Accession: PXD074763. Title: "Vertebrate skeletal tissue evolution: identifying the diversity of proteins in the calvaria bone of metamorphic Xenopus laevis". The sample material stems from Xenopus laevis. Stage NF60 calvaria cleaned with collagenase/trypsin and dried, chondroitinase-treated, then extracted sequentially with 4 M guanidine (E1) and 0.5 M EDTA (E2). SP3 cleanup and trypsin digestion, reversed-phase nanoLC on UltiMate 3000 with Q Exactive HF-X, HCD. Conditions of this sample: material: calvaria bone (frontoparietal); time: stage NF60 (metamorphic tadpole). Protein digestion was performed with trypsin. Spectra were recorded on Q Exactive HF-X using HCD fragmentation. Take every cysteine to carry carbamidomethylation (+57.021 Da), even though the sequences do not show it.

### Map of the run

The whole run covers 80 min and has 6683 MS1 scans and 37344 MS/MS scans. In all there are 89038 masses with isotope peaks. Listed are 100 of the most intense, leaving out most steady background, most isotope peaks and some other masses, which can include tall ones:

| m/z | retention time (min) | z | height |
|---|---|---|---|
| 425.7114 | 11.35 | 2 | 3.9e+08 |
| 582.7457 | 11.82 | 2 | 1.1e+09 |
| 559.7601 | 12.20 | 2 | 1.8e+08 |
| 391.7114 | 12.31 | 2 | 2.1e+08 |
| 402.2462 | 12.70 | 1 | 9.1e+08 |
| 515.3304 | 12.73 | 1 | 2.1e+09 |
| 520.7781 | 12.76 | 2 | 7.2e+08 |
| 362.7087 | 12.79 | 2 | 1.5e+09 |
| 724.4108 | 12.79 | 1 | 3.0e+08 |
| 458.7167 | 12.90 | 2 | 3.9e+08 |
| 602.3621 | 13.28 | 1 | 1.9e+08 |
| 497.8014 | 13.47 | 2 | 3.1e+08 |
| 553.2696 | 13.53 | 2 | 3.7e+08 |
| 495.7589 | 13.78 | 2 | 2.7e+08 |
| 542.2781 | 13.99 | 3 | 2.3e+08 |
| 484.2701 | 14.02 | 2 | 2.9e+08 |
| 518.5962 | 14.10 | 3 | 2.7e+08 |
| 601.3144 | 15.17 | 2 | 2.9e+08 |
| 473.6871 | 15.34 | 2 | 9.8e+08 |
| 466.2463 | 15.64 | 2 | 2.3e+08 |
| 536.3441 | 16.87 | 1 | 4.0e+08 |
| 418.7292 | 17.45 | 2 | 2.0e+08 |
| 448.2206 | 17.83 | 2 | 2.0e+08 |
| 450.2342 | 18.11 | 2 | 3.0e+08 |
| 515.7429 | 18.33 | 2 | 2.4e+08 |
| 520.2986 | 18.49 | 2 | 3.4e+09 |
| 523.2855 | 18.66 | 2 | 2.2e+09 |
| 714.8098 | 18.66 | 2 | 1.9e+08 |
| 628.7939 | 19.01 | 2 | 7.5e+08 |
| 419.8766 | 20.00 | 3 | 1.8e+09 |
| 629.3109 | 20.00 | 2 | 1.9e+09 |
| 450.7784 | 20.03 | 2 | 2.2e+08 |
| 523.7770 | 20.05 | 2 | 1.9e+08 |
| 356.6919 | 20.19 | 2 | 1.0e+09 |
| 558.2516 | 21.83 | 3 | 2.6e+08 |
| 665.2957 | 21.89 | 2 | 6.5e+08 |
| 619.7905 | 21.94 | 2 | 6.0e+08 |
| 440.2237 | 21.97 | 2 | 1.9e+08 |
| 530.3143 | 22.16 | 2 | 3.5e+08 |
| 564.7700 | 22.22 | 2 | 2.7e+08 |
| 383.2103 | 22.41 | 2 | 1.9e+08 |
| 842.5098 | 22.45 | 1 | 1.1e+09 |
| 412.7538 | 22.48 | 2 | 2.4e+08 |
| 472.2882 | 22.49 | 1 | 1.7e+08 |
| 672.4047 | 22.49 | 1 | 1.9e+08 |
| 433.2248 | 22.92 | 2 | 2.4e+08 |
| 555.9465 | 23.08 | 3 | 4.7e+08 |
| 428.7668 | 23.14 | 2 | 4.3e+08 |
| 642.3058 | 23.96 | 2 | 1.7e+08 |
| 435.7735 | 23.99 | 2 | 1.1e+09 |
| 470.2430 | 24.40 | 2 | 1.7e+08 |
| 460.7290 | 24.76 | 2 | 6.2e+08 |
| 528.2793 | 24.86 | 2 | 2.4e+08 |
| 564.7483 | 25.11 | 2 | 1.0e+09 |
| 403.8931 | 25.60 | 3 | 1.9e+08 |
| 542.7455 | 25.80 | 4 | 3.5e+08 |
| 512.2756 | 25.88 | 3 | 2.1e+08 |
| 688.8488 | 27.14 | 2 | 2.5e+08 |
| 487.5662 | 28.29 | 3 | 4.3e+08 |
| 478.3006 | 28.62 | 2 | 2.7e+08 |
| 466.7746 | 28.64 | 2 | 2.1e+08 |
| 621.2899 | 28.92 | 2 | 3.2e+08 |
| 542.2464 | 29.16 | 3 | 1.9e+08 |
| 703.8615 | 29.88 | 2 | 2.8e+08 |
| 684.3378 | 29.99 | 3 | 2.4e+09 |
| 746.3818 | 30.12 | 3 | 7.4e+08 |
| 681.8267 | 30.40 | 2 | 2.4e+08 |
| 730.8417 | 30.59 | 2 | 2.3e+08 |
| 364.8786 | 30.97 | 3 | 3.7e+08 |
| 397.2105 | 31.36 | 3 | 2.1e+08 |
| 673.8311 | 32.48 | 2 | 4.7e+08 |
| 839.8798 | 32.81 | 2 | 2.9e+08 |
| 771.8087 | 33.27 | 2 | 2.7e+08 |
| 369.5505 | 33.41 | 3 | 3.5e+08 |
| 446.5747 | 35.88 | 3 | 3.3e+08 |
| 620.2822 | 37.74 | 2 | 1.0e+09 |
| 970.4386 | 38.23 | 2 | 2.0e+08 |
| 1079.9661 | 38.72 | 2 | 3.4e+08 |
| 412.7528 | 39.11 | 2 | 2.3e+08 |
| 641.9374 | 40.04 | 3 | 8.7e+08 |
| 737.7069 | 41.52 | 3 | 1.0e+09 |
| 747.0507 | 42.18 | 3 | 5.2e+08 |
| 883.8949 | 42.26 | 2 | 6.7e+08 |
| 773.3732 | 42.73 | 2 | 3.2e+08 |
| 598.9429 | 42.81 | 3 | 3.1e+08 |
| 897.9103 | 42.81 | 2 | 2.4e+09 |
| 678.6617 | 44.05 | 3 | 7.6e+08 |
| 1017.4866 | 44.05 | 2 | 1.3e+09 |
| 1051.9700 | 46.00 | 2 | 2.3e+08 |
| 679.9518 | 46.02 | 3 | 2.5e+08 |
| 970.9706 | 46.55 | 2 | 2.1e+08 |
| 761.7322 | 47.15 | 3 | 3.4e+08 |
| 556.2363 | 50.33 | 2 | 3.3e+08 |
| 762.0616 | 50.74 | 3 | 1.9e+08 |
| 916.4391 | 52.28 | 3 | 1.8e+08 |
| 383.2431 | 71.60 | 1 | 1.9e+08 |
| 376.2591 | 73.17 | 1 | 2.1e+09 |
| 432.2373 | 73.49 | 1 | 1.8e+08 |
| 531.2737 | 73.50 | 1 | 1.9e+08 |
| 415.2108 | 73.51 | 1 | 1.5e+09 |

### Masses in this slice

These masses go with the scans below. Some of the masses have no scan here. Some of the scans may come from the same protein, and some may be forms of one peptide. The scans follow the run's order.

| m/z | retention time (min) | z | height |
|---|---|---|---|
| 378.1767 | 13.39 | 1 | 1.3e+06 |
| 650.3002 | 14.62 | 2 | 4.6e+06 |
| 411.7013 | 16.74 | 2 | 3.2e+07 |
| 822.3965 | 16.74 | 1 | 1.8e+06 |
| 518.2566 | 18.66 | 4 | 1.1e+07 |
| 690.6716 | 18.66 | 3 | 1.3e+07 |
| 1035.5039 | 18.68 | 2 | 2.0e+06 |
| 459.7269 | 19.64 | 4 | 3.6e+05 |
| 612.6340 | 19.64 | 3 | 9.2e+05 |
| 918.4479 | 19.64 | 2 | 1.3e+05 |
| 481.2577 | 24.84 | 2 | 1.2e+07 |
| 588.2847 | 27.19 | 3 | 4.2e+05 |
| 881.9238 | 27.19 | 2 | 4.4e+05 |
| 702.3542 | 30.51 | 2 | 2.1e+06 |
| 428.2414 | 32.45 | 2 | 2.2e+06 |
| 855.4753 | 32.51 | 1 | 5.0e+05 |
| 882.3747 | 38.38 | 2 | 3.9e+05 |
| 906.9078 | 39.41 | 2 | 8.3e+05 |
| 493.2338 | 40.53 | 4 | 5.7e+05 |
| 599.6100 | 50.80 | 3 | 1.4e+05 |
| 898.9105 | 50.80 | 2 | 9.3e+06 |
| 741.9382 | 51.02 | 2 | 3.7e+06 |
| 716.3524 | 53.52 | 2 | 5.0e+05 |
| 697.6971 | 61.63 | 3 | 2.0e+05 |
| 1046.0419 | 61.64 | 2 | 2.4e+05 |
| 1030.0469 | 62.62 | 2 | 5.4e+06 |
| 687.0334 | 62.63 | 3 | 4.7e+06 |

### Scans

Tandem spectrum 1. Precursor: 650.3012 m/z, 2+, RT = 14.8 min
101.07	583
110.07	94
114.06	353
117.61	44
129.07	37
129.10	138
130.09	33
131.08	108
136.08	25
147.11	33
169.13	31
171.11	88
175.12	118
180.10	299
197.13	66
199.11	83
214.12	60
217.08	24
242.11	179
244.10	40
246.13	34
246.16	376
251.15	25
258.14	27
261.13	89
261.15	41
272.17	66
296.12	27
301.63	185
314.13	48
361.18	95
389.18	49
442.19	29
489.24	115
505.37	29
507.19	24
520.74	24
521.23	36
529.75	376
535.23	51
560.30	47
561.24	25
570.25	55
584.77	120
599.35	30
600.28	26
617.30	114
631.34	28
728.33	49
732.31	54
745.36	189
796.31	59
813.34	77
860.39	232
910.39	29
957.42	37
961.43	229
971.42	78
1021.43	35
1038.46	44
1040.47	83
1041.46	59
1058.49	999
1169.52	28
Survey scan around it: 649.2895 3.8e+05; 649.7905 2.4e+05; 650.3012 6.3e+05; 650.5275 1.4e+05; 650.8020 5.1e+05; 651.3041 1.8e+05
Fragment matches: 101.07: immonium Q; 114.06: b1+; 171.11: internal-PT-CO; 175.12: y1+; 199.11: internal-PT; 214.12: a2+; 217.08: internal-TD; 242.11: b2+; 246.16: y2+; 296.12: internal-PTD-H2O; 314.13: internal-PTD; 361.18: y3+; 442.19: internal-QPTD; 489.24: y4+; 520.74: y9-H2O++; 521.23: y9-NH3++; 529.75: y9++; 570.25: internal-PTDQQ; 584.77: y10-H2O++; 600.28: y5-NH3+; 617.30: y5+; 728.33: y6-NH3+; 745.36: y6+; 860.39: y7+; 961.43: y8+; 1040.47: y9-H2O+; 1041.46: y9-NH3+; 1058.49: y9+; 1169.52: y10-NH3+
Likeliest peptide: [Acetyl]-AQPTDQQQDAR, 99%

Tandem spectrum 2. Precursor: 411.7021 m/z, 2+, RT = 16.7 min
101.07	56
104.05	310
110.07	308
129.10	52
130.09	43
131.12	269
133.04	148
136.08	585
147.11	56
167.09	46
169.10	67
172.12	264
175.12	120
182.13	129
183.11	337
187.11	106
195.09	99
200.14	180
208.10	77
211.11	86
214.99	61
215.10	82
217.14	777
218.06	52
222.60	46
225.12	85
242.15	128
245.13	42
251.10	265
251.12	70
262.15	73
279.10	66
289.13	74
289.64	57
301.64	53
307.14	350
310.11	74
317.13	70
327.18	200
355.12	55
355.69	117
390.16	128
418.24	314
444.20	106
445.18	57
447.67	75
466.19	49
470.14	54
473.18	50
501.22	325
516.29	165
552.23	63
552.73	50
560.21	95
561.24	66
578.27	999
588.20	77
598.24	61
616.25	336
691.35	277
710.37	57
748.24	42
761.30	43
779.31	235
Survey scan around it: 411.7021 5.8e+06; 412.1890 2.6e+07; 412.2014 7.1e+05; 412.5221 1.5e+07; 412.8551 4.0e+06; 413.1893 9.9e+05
Fragment matches: 104.05: immonium M; 133.04: immonium C(cam); 175.12: y1+; 217.14: a2+; 245.13: b2+; 262.15: y2+; 289.64: y5++; 317.13: internal-CGV; 418.24: y4+; 578.27: y5+; 691.35: y6+
Likeliest peptide: MLCGVSR, 98%

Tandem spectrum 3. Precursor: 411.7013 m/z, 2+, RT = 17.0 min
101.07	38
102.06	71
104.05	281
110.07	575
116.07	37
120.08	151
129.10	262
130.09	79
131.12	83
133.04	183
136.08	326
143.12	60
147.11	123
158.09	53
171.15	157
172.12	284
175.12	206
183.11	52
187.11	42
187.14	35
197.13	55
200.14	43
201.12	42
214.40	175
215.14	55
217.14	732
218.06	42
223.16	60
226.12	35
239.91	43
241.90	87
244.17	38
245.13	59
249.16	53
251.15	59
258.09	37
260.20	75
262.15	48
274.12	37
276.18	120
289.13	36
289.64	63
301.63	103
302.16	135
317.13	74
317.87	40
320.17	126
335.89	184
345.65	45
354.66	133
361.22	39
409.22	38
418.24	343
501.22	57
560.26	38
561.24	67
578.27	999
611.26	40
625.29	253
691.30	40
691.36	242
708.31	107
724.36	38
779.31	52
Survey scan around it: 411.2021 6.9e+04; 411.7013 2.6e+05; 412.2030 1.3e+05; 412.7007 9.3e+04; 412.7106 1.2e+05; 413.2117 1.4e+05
The same precursor as scan 2 and at about the same time. Recurring here: that scan's b2+, y1+, y2+, y4+, y5+, y5++ and y6+.
Fragment matches: 104.05: immonium M; 133.04: immonium C(cam); 158.09: y1-NH3+; 175.12: y1+; 217.14: a2+; 245.13: b2+; 262.15: y2+; 289.64: y5++; 317.13: internal-CGV; 361.22: y3+; 418.24: y4+; 560.26: y5-H2O+; 561.24: y5-NH3+; 578.27: y5+; 691.36: y6+
Likeliest peptide: MLCGVSR, 99%

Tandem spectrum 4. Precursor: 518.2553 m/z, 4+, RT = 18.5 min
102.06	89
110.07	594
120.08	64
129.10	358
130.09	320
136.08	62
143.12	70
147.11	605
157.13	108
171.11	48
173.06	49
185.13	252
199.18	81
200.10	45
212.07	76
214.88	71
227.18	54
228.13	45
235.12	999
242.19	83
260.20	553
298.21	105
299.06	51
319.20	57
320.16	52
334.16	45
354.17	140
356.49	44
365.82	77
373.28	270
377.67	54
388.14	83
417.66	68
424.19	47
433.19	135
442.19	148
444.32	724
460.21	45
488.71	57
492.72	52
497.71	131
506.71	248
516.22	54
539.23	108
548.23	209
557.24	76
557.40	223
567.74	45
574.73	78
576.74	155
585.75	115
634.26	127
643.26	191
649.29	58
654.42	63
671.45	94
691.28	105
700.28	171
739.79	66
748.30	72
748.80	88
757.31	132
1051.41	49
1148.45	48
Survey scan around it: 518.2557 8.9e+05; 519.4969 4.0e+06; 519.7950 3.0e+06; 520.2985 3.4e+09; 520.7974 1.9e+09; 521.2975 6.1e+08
Fragment matches: 102.06: immonium E; 110.07: immonium H; 129.10: y1-H2O+; 130.09: y1-NH3+; 147.11: y1+; 157.13: internal-LA-CO; 173.06: internal-GD; 185.13: internal-LA; 199.18: internal-LL-CO; 227.18: internal-LL; 228.13: internal-NL; 235.12: b2+; 242.19: y2-H2O+; 260.20: y2+; 298.21: internal-LAL; 334.16: b6++; 354.17: b3-H2O+; 373.28: y3+; 377.67: b7++; 388.14: internal-TGDN; 433.19: b8-H2O++; 442.19: b8++; 444.32: y4+; 497.71: b9-H2O++; 506.71: b9++; 548.23: b10-H2O++; 557.24: b10++; 557.40: y5+; 576.74: b11-H2O++; 585.75: b11++; 634.26: b12-H2O++; 643.26: b12++; 649.29: b6-H2O+; 654.42: y6-NH3+; 671.45: y6+; 691.28: b13-H2O++; 700.28: b13++; 748.30: b14-H2O++; 748.80: b14-NH3++; 757.31: b14++
Likeliest peptide: HPHTGHSEETGDNNLALLK, 99%

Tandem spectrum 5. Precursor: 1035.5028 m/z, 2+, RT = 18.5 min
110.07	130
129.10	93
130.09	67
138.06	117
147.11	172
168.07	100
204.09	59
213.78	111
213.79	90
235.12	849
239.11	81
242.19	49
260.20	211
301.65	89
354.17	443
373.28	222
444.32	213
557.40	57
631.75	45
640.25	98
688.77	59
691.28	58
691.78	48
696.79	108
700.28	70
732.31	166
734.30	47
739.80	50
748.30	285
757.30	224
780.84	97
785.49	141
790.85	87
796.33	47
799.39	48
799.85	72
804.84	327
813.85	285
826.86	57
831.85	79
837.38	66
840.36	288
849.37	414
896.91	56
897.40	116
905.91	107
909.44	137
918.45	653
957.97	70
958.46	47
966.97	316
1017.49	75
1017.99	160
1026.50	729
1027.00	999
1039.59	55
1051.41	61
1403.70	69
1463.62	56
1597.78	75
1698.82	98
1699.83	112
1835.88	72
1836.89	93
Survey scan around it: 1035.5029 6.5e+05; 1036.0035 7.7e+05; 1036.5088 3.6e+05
Same neutral mass as scan 4, in a different charge state and at about the same time. The peaks in common include scan 4's b2+, b13++, b14++, y1+, y2+, y3+, y4+ and y5+.
Fragment matches: 110.07: immonium H; 129.10: y1-H2O+; 130.09: y1-NH3+; 147.11: y1+; 235.12: b2+; 239.11: internal-HT; 242.19: y2-H2O+; 260.20: y2+; 354.17: b3-H2O+; 373.28: y3+; 444.32: y4+; 557.40: y5+; 691.28: b13-H2O++; 691.78: b13-NH3++; 700.28: b13++; 748.30: b14-H2O++; 757.30: b14++; 785.49: y7+; 799.39: y15++; 804.84: b15-H2O++; 813.85: b15++; 840.36: b16-H2O++; 849.37: b16++; 896.91: b17-H2O++; 897.40: b17-H2O++ isotope; 905.91: b17++; 909.44: y17-H2O++; 918.45: y17++; 957.97: y18-H2O++; 958.46: y18-NH3++; 966.97: y18++; 1026.50: precursor-H2O++; 1027.00: precursor-NH3++; 1403.70: y13+; 1597.78: y15+; 1698.82: y16+; 1699.83: y16+ isotope; 1835.88: y17+; 1836.89: y17+ isotope
Likeliest peptide: HPHTGHSEETGDNNLALLK, 99%

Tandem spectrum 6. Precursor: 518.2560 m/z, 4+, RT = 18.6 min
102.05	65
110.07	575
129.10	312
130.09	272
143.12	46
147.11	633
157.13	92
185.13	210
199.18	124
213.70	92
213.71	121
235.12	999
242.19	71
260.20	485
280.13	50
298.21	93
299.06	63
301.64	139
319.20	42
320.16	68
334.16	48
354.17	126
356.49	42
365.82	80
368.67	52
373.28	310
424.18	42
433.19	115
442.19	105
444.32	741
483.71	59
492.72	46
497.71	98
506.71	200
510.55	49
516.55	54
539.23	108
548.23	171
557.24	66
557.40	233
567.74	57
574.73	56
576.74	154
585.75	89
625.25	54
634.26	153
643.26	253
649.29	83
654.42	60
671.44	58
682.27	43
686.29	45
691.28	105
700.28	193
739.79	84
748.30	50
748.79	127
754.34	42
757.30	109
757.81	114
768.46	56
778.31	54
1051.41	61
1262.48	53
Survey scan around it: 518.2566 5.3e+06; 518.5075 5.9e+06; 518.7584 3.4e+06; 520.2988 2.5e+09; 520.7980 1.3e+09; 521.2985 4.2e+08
Same precursor as scan 4 and at about the same time. Recurring here: scan 4's b13++, b14++, y1+, y2+, y3+, y4+, y5+ and y6+.
Fragment matches: 102.05: immonium E; 110.07: immonium H; 129.10: y1-H2O+; 130.09: y1-NH3+; 147.11: y1+; 157.13: internal-LA-CO; 185.13: internal-LA; 235.12: b2+; 242.19: y2-H2O+; 260.20: y2+; 298.21: internal-LAL; 334.16: b6++; 354.17: b3-H2O+; 368.67: b7-H2O++; 373.28: y3+; 433.19: b8-H2O++; 442.19: b8++; 444.32: y4+; 497.71: b9-H2O++; 506.71: b9++; 548.23: b10-H2O++; 557.24: b10++; 557.40: y5+; 576.74: b11-H2O++; 585.75: b11++; 634.26: b12-H2O++; 643.26: b12++; 649.29: b6-H2O+; 654.42: y6-NH3+; 671.44: y6+; 691.28: b13-H2O++; 700.28: b13++; 748.30: b14-H2O++; 748.79: b14-NH3++; 754.34: b7+; 757.30: b14++; 757.81: b14++ isotope; 768.46: y7-NH3+
Likeliest peptide: HPHTGHSEETGDNNLALLK, 99%

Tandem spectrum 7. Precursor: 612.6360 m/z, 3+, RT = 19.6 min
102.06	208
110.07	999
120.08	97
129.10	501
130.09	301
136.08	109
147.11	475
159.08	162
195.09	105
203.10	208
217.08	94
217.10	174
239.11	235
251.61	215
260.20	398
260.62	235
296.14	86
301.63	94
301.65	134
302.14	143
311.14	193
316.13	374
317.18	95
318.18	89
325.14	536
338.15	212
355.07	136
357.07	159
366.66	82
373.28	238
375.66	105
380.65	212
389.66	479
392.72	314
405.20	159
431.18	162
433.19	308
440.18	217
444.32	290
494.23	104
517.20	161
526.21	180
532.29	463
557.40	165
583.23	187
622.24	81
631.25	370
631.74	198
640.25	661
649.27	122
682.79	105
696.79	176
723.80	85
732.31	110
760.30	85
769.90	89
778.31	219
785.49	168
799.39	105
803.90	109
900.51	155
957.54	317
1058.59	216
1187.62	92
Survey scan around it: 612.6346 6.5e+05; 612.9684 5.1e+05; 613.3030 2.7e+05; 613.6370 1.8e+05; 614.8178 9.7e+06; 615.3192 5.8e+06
Relative to scan 5, the neutral mass is about 234.10 Da lighter. The peaks in common include scan 5's y1+, y2+, y3+, y4+, y5+, y7+ and y15++. Moved by the same mass, divided by the ion's charge: scan 5's b13++ to 583.23 (b11++ here), b14++ to 640.25 (b12++ here), b15++ to 696.79 (b13++ here), b16++ to 732.31 (b14++ here).
Fragment matches: 102.06: immonium E; 110.07: immonium H; 129.10: y1-H2O+; 130.09: y1-NH3+; 147.11: y1+; 159.08: internal-TG; 195.09: internal-GH; 217.08: internal-SE; 217.10: b4++; 239.11: b2+; 251.61: b5-H2O++; 260.20: y2+; 260.62: b5++; 296.14: b3+; 316.13: b6-H2O++; 325.14: b6++; 373.28: y3+; 380.65: b7-H2O++; 389.66: b7++; 405.20: a4+; 431.18: b8-H2O++; 433.19: b4+; 440.18: b8++; 444.32: y4+; 517.20: b10-H2O++; 526.21: b10++; 557.40: y5+; 583.23: b11++; 631.25: b12-H2O++; 631.74: b12-NH3++; 640.25: b12++; 649.27: b6+; 696.79: b13++; 723.80: b14-NH3++; 732.31: b14++; 760.30: b7-H2O+; 778.31: b7+; 785.49: y7+; 799.39: y15++; 900.51: y8+; 957.54: y9+; 1058.59: y10+; 1187.62: y11+
Likeliest peptide: HTGHSEETGDNNLALLK, 99%

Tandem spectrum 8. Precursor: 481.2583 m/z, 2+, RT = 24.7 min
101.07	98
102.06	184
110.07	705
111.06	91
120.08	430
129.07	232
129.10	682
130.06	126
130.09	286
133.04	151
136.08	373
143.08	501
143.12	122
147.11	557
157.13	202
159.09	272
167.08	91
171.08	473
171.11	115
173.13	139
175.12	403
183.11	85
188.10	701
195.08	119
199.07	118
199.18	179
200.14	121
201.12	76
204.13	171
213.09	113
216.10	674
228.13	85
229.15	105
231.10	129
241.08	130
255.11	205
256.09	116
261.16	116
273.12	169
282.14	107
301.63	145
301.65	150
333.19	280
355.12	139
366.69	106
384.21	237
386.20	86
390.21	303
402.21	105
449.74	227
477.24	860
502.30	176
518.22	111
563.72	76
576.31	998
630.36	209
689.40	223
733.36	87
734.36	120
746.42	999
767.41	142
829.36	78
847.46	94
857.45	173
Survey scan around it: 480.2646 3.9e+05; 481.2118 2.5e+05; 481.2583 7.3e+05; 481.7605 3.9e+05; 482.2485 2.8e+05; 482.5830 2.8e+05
Fragment matches: 129.10: y1-H2O+; 130.09: y1-NH3+; 143.12: internal-GI-CO; 147.11: y1+; 159.09: immonium W; 171.11: internal-GI; 188.10: a2+; 199.07: b2-NH3+; 216.10: b2+; 255.11: b3-H2O+; 256.09: b3-NH3+; 273.12: b3+; 333.19: y2+; 386.20: b4+; 390.21: y3+; 477.24: y4+; 576.31: y5+; 689.40: y6+; 746.42: y7+; 847.46: y8+
Likeliest peptide: NTGIVSGWK, 99%

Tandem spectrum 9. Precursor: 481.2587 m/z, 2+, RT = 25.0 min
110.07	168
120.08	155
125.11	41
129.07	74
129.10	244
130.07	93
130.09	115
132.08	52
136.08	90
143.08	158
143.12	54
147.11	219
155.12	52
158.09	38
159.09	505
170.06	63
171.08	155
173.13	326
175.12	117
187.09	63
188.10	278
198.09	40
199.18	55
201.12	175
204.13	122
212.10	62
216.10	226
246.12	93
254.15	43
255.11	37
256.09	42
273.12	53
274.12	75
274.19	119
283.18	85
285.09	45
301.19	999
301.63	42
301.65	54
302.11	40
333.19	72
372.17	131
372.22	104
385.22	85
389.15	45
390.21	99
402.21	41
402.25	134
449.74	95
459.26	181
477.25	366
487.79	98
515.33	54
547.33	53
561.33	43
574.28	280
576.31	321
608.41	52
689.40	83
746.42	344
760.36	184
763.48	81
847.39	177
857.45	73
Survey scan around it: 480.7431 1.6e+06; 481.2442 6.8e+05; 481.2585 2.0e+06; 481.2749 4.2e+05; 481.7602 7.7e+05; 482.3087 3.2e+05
The same precursor as scan 8 and at about the same time. Recurring here: that scan's b3+, y1+, y2+, y3+, y4+, y5+, y6+ and y7+.
Fragment matches: 129.10: y1-H2O+; 130.09: y1-NH3+; 147.11: y1+; 159.09: immonium W; 188.10: a2+; 198.09: b2-H2O+; 216.10: b2+; 255.11: b3-H2O+; 256.09: b3-NH3+; 273.12: b3+; 333.19: y2+; 390.21: y3+; 477.25: y4+; 576.31: y5+; 689.40: y6+; 746.42: y7+
Likeliest peptide: NTGIVSGWK, 99%

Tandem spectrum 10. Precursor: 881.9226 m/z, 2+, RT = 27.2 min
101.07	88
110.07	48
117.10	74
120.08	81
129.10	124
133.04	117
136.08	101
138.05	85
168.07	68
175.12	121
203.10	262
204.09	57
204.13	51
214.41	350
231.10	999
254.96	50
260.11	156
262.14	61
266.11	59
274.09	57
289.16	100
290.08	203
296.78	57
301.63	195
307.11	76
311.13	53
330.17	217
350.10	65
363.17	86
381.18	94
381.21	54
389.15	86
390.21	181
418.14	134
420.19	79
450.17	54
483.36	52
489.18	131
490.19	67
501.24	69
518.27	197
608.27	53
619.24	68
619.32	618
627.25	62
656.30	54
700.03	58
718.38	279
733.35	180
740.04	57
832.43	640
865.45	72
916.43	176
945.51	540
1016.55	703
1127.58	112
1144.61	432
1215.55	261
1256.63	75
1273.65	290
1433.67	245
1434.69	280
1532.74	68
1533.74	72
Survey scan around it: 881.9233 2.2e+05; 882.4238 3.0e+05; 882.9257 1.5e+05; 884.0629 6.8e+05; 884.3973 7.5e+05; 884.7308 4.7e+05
Fragment matches: 101.07: immonium Q; 133.04: immonium C(cam); 175.12: y1+; 203.10: a2+; 231.10: b2+; 260.11: internal-VC; 289.16: y2+; 290.08: internal-CE; 330.17: b3+; 389.15: internal-EVC; 390.21: y3+; 418.14: internal-CEQ; 489.18: internal-CEQA; 490.19: b4+; 501.24: y4-NH3+; 518.27: y4+; 619.24: b5+; 619.32: y5+; 718.38: y6+; 832.43: y7+; 945.51: y8+; 1016.55: y9+; 1127.58: y10-NH3+; 1144.61: y10+; 1256.63: y11-NH3+; 1273.65: y11+; 1433.67: y12+; 1434.69: y12+ isotope; 1532.74: y13+; 1533.74: y13+ isotope
Likeliest peptide: TEVCEQALNVTQTNR, 99%

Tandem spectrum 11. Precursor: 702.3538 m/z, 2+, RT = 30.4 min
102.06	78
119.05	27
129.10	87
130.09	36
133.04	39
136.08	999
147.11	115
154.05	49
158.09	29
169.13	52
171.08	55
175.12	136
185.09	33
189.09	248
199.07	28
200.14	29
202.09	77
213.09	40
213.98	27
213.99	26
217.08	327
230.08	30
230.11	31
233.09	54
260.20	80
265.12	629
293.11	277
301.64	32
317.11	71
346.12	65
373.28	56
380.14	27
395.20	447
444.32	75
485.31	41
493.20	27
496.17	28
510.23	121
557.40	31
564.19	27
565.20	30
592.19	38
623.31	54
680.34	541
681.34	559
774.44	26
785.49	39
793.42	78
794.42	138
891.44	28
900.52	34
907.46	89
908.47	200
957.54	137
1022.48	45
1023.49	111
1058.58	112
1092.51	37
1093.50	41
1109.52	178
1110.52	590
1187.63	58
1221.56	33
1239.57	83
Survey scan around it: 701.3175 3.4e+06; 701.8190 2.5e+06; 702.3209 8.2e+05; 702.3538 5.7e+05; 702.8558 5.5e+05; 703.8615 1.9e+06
Compared with scan 7, the neutral mass is about 432.19 Da lighter. Shared peaks include that scan's y3+, y4+, y5+, y7+, y8+, y9+, y10+ and y11+. Shifted by that mass: that scan's b6+ to 217.08 (b2+ here), b7+ to 346.12 (b3+ here).
Fragment matches: 102.06: immonium E; 129.10: y1-H2O+; 130.09: y1-NH3+; 147.11: y1+; 189.09: a2+; 199.07: b2-H2O+; 217.08: b2+; 260.20: y2+; 346.12: b3+; 373.28: y3+; 444.32: y4+; 557.40: y5+; 785.49: y7+; 900.52: y8+; 957.54: y9+; 1058.58: y10+; 1187.63: y11+
Likeliest peptide: SEETGDNNLALLK, 99%

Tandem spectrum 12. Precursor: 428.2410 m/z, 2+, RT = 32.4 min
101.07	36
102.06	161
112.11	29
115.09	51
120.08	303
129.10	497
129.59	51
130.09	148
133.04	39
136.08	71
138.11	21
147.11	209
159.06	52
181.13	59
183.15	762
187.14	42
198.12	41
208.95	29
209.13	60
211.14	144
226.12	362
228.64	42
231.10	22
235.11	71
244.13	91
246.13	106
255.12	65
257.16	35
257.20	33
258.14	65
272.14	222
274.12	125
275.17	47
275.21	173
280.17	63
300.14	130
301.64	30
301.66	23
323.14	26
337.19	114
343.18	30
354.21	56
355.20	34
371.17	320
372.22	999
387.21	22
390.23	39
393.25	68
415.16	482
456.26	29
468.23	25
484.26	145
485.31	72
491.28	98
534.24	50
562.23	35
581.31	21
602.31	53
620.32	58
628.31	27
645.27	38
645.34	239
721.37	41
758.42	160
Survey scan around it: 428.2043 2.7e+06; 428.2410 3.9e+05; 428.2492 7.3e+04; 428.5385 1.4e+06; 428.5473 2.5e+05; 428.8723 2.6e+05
Fragment matches: 101.07: immonium Q; 129.10: y1-H2O+; 130.09: y1-NH3+; 133.04: immonium C(cam); 147.11: y1+; 183.15: a2+; 198.12: internal-PQ-CO; 211.14: b2+; 226.12: internal-PQ; 246.13: internal-IC-CO; 257.16: y2-H2O+; 258.14: y2-NH3+; 274.12: internal-IC; 275.17: y2+; 343.18: a3+; 354.21: y3-H2O+; 355.20: y3-NH3+; 371.17: b3+; 372.22: y3+; 387.21: internal-ICI; 456.26: a4+; 484.26: b4+; 485.31: y4+; 581.31: b5+; 628.31: y5-NH3+; 645.34: y5+; 758.42: y6+
Likeliest peptide: PICIPQK, 99%

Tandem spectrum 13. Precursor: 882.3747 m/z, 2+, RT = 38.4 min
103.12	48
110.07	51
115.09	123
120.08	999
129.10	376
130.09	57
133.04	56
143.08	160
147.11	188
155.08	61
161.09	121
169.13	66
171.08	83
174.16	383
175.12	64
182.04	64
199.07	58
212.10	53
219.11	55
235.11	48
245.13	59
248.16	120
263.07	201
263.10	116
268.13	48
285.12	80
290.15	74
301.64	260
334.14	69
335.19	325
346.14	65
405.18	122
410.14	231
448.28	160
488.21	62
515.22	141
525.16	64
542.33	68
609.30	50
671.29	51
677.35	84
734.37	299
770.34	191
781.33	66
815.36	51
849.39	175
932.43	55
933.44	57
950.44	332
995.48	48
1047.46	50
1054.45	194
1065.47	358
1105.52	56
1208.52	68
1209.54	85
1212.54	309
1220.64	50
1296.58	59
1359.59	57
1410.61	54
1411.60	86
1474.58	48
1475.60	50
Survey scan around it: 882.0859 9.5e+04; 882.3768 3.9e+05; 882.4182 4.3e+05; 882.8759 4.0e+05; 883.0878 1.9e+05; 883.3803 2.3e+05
Fragment matches: 115.09: a2+; 120.08: immonium F; 129.10: y1-H2O+; 130.09: y1-NH3+; 143.08: b2+; 147.11: y1+; 219.11: internal-AF; 235.11: internal-FD-CO; 248.16: y2+; 263.07: internal-DM[Oxidation]; 263.10: internal-FD; 290.15: b3+; 334.14: internal-AFD; 335.19: y3+; 405.18: b4+; 410.14: internal-FDM[Oxidation]; 448.28: y4+; 488.21: b5-CH4SO+; 525.16: internal-DM[Oxidation]FD; 671.29: y13-H2O++; 677.35: y7+; 734.37: y8+; 849.39: y9+; 932.43: y10-H2O+; 933.44: y10-H2O+ isotope; 950.44: y10+; 1047.46: y11-H2O+; 1065.47: y11+; 1212.54: y12+; 1359.59: y13+; 1410.61: y14-CH4SO+; 1411.60: y14-CH4SO+ isotope
Likeliest peptide: AAFDM[Oxidation]FDTDGGGDISTK, 99%

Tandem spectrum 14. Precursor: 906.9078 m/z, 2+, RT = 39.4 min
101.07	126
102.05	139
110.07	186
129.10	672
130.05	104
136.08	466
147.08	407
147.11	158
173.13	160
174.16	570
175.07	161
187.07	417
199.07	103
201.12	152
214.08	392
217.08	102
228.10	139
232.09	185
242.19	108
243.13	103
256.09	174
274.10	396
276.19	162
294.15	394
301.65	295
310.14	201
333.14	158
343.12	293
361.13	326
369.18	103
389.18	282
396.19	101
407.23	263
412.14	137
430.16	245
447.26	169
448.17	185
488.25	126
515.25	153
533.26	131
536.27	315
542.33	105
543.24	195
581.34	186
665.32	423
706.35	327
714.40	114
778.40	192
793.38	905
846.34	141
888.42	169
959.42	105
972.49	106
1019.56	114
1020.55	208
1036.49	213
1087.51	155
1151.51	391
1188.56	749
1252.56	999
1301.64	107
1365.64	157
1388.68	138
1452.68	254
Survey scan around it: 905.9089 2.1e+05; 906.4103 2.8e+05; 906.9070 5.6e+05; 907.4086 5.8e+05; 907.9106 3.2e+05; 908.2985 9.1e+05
Fragment matches: 102.05: immonium E; 129.10: y1-H2O+; 147.08: a2+; 147.11: y1+; 175.07: b2+; 214.08: b3-H2O+; 232.09: b3+; 256.09: internal-SGE-H2O; 274.10: internal-SGE; 294.15: y2+; 333.14: a4+; 343.12: b4-H2O+; 361.13: b4+; 407.23: y3+; 430.16: b5-H2O+; 448.17: b5+; 536.27: y4+; 543.24: b6-H2O+; 665.32: y5+; 714.40: y6-CH4SO+; 778.40: y6+; 972.49: y8-CH4SO+; 1036.49: y8+; 1087.51: y9-CH4SO+; 1151.51: y9+; 1188.56: y10-CH4SO+; 1252.56: y10+; 1301.64: y11-CH4SO+; 1365.64: y11+; 1388.68: y12-CH4SO+; 1452.68: y12+
Likeliest peptide: SSGESITDEEIEELM[Oxidation]K, 99%

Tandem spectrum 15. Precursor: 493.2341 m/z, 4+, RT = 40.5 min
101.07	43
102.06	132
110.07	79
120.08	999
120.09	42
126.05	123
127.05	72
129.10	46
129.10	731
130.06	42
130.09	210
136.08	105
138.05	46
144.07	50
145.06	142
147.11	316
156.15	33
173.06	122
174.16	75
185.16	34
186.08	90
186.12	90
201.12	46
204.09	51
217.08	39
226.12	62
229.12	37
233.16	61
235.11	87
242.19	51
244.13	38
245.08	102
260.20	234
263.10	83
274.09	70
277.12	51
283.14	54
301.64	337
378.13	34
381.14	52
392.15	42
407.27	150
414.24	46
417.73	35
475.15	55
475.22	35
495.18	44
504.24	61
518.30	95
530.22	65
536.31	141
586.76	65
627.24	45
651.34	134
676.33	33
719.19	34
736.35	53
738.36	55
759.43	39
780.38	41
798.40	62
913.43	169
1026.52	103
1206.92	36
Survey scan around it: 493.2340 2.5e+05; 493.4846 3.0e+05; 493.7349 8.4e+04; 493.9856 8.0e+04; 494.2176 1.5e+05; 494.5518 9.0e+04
Fragment matches: 102.06: immonium E; 120.08: immonium F; 129.10: y1-H2O+; 130.09: y1-NH3+; 145.06: a2+; 147.11: y1+; 173.06: b2+; 186.12: internal-GK; 201.12: internal-ID-CO; 217.08: internal-DE-CO; 229.12: internal-ID; 235.11: internal-DF-CO; 242.19: y2-H2O+; 244.13: internal-DK; 245.08: internal-DE; 260.20: y2+; 263.10: internal-DF; 277.12: internal-EF; 378.13: internal-DFD; 392.15: internal-FDE; 407.27: y3+; 414.24: internal-DGKI; 518.30: y4-H2O+; 530.22: b5+; 536.31: y4+; 586.76: b11++; 627.24: b6-NH3+; 651.34: y5+; 798.40: y6+; 913.43: y7+; 1026.52: y8+
Likeliest peptide: DGDKNNDGKIDFDEFLK, 99%

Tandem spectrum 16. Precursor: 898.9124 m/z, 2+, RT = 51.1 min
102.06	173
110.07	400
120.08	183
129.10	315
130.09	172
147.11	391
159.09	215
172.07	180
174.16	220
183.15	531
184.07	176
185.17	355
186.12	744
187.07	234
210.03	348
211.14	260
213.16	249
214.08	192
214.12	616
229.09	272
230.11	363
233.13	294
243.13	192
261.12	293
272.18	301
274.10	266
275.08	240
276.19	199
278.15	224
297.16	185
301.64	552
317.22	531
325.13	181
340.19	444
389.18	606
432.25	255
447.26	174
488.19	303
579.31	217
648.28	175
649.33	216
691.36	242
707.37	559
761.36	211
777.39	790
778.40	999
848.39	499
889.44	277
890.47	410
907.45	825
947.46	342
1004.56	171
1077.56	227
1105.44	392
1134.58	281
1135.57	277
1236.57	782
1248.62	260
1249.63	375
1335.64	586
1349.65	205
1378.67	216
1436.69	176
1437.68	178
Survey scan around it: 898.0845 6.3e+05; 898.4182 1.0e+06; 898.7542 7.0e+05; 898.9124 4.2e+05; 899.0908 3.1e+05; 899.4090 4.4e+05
Compared with scan 14, the neutral mass is about 15.99 Da lighter. Recurring here: that scan's y1+. Shifted by that mass: scan 14's y2+ to 278.15, y5+ to 649.33, y10+ to 1236.57, y11+ to 1349.65, y12+ to 1436.69.
Fragment matches: 102.06: immonium E; 129.10: y1-H2O+; 130.09: y1-NH3+; 147.11: y1+; 214.08: b3-H2O+; 261.12: y2-NH3+; 278.15: y2+; 649.33: y5+; 1236.57: y10+; 1349.65: y11+; 1436.69: y12+; 1437.68: y12+ isotope
Likeliest peptide: SSGESITDEEIEELMK, 90%
Likely interfering peptide: NVNCIEM[Oxidation]GGNPLENGGIEAGAFDGLK, 3+, precursor 898.08. Ions: 214.12: b2+; 317.22: y3+; 432.25: y4+; 488.19: b4+; 579.31: y5+; 707.37: y7+; 907.45: y9+; 1077.56: y11+; 1105.44: b10+; 1134.58: y12+; 1248.62: y13+

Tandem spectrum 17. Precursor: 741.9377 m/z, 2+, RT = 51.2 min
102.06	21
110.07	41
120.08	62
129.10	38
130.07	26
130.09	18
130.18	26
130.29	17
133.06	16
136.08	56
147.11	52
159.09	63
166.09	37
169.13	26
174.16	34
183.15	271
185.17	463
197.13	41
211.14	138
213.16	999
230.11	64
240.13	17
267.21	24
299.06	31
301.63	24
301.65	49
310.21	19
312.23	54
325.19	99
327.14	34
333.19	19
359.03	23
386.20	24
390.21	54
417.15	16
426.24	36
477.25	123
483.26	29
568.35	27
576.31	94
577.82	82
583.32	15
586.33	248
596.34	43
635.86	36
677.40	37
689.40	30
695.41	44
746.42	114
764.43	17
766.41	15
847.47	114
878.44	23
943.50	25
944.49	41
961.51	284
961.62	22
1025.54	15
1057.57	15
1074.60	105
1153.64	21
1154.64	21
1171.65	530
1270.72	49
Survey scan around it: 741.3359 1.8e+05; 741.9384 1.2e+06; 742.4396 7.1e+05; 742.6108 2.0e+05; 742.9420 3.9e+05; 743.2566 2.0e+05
Against scan 9, this peptide measures about 521.36 Da heavier. The peaks in common include scan 9's y1+, y2+, y3+, y4+, y5+, y6+ and y7+.
Fragment matches: 129.10: y1-H2O+; 130.09: y1-NH3+; 147.11: y1+; 159.09: immonium W; 169.13: internal-VP-CO; 183.15: internal-PL-CO; 185.17: a2+; 197.13: internal-VP; 211.14: internal-PL; 213.16: b2+; 310.21: internal-LVP; 312.23: b3+; 325.19: internal-PLN; 333.19: y2+; 386.20: internal-LNTG; 390.21: y3+; 426.24: internal-PLNT; 477.25: y4+; 483.26: internal-PLNTG; 576.31: y5+; 577.82: y11-NH3++; 586.33: y11++; 596.34: internal-PLNTGI; 635.86: y12++; 689.40: y6+; 746.42: y7+; 847.47: y8+; 943.50: y9-H2O+; 944.49: y9-NH3+; 961.51: y9+; 1057.57: y10-NH3+; 1074.60: y10+; 1153.64: y11-H2O+; 1154.64: y11-H2O+ isotope; 1171.65: y11+; 1270.72: y12+
Likeliest peptide: VLVPLNTGIVSGWK, 99%

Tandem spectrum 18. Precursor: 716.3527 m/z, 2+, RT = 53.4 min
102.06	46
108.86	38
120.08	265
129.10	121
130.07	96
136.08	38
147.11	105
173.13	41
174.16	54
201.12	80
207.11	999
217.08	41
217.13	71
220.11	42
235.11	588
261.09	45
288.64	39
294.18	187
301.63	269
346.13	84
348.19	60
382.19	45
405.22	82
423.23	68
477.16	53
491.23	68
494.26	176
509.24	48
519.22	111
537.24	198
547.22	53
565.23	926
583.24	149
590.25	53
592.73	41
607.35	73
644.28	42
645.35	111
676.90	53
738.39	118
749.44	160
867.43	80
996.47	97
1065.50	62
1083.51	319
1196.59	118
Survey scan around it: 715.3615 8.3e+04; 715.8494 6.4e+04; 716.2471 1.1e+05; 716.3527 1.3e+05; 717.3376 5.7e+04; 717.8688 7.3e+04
Fragment matches: 102.06: immonium E; 120.08: immonium F; 129.10: y1-H2O+; 147.11: y1+; 173.13: internal-LS-CO; 201.12: internal-LS; 207.11: a2+; 217.08: internal-SE; 235.11: b2+; 261.09: internal-EM; 294.18: y2+; 346.13: internal-SEE; 348.19: b3+; 405.22: y3-H2O+; 423.23: y3+; 477.16: internal-SEEM; 494.26: y4+; 607.35: y5+; 738.39: y6+; 867.43: y7+; 996.47: y8+; 1065.50: y9-H2O+; 1083.51: y9+; 1196.59: y10+
Likeliest peptide: SFLSEEMIAEFK isolated at M+1, 90%

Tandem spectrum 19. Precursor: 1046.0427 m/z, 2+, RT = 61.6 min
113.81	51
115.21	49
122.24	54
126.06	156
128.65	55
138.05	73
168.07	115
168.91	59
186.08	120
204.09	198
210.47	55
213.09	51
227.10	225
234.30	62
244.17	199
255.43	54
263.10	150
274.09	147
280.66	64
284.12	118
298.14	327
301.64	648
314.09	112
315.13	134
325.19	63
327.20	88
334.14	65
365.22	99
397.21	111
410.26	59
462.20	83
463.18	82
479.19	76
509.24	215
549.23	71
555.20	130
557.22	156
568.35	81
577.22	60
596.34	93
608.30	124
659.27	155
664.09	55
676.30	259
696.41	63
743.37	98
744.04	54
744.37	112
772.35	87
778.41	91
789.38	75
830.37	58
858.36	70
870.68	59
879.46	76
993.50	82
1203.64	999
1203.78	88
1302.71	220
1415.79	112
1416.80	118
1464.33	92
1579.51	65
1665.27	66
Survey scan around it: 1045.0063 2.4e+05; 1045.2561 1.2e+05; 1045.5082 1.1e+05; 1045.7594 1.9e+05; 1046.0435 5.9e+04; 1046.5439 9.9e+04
Fragment matches: 263.10: b2+; 315.13: internal-AEN; 325.19: internal-PLN; 327.20: internal-NVL; 334.14: b3+; 462.20: internal-FAEN; 463.18: b4+; 509.24: y4+; 549.23: a5+; 577.22: b5+; 596.34: internal-PLNTGI; 608.30: y5+; 659.27: b6-NH3+; 676.30: b6+; 772.35: b7-NH3+; 778.41: y7+; 789.38: b7+; 879.46: y8+; 993.50: y9+; 1203.64: y11+; 1302.71: y12+; 1415.79: y13+; 1416.80: y13+ isotope
Likeliest peptide: DFAENVLVPLNTGIVSGW[Dioxidation]K, 85%

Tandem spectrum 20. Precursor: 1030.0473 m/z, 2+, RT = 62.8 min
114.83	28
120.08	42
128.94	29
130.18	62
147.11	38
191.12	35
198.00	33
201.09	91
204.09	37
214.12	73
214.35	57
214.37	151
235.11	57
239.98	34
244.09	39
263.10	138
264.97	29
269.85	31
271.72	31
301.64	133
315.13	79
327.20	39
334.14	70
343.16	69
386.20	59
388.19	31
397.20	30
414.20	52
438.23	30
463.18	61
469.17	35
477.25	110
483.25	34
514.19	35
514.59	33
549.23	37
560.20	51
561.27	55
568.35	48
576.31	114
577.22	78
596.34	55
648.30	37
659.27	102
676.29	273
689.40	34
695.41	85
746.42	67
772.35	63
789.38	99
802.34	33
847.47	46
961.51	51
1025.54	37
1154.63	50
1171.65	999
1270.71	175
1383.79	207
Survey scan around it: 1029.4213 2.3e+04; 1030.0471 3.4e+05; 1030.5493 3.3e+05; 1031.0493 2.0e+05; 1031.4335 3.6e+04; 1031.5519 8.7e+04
Compared with scan 19, the neutral mass is about 31.99 Da lighter. The peaks in common include scan 19's b2+, b3+, b4+, b5+, b6+ and b7+. Shifted by that mass: that scan's y4+ to 477.25, y5+ to 576.31, y7+ to 746.42, y8+ to 847.47, y9+ to 961.51.
Fragment matches: 120.08: immonium F; 147.11: y1+; 201.09: internal-AE; 214.12: internal-NV; 235.11: a2+; 244.09: internal-EN; 263.10: b2+; 315.13: internal-AEN; 327.20: internal-NVL; 334.14: b3+; 343.16: internal-ENV; 386.20: internal-LNTG; 414.20: internal-AENV; 463.18: b4+; 477.25: y4+; 483.25: internal-PLNTG; 549.23: a5+; 560.20: b5-NH3+; 576.31: y5+; 577.22: b5+; 596.34: internal-PLNTGI; 648.30: a6+; 659.27: b6-NH3+; 676.29: b6+; 689.40: y6+; 746.42: y7+; 772.35: b7-NH3+; 789.38: b7+; 847.47: y8+; 961.51: y9+; 1154.63: y11-NH3+; 1171.65: y11+; 1270.71: y12+; 1383.79: y13+
Likeliest peptide: DFAENVLVPLNTGIVSGWK, 99%

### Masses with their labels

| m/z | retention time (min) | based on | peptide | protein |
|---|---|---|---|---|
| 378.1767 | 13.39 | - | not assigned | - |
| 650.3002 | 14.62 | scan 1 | [Acetyl]-AQPTDQQQDAR | tnnc2.S |
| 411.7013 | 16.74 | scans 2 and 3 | MLCGVSR | proz.L |
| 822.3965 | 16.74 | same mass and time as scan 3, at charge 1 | MLCGVSR | proz.L |
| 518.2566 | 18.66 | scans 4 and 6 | HPHTGHSEETGDNNLALLK | proz.L |
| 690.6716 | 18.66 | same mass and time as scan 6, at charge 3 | HPHTGHSEETGDNNLALLK | proz.L |
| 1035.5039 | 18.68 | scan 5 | HPHTGHSEETGDNNLALLK | proz.L |
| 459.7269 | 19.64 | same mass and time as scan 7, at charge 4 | HTGHSEETGDNNLALLK | proz.L |
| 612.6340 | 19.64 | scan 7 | HTGHSEETGDNNLALLK | proz.L |
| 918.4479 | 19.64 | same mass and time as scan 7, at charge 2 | HTGHSEETGDNNLALLK | proz.L |
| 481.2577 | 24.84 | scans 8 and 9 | NTGIVSGWK | proz.L |
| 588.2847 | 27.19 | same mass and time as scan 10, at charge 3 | TEVCEQALNVTQTNR | proz.L |
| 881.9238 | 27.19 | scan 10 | TEVCEQALNVTQTNR | proz.L |
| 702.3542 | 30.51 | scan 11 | SEETGDNNLALLK | proz.L |
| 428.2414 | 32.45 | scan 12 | PICIPQK | proz.L |
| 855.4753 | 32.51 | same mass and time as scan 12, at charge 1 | PICIPQK | proz.L |
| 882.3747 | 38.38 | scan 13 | AAFDM[Oxidation]FDTDGGGDISTK | tnnc2.S |
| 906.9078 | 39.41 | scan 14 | SSGESITDEEIEELM[Oxidation]K | tnnc2.S |
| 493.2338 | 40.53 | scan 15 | DGDKNNDGKIDFDEFLK | tnnc2.S |
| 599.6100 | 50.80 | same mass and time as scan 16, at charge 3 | SSGESITDEEIEELMK | tnnc2.S |
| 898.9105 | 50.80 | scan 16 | SSGESITDEEIEELMK | tnnc2.S |
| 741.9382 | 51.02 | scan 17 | VLVPLNTGIVSGWK | proz.L |
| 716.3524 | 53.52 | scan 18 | SFLSEEMIAEFK isolated at M+1 | tnnc2.S |
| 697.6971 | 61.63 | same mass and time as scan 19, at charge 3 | DFAENVLVPLNTGIVSGW[Dioxidation]K | proz.L |
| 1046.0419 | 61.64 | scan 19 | DFAENVLVPLNTGIVSGW[Dioxidation]K | proz.L |
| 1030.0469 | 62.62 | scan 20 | DFAENVLVPLNTGIVSGWK | proz.L |
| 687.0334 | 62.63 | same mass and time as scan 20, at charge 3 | DFAENVLVPLNTGIVSGWK | proz.L |

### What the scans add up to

- Scans 1, 13, 14, 15, 16 and 18: 5 peptides of Troponin C, skeletal muscle (tnnc2.S, O12997). These scans cover residues 2-41 and 125-157 of its 163 residues.
- Scans 2, 3, 4, 5, 6, 7, 8, 9, 10, 11, 12, 17, 19 and 20: 9 peptides of Vitamin K-dependent protein Z (proz.L, A0A1L8HH14). These scans cover residues 259-277, 290-315 and 337-358 of its 415 residues.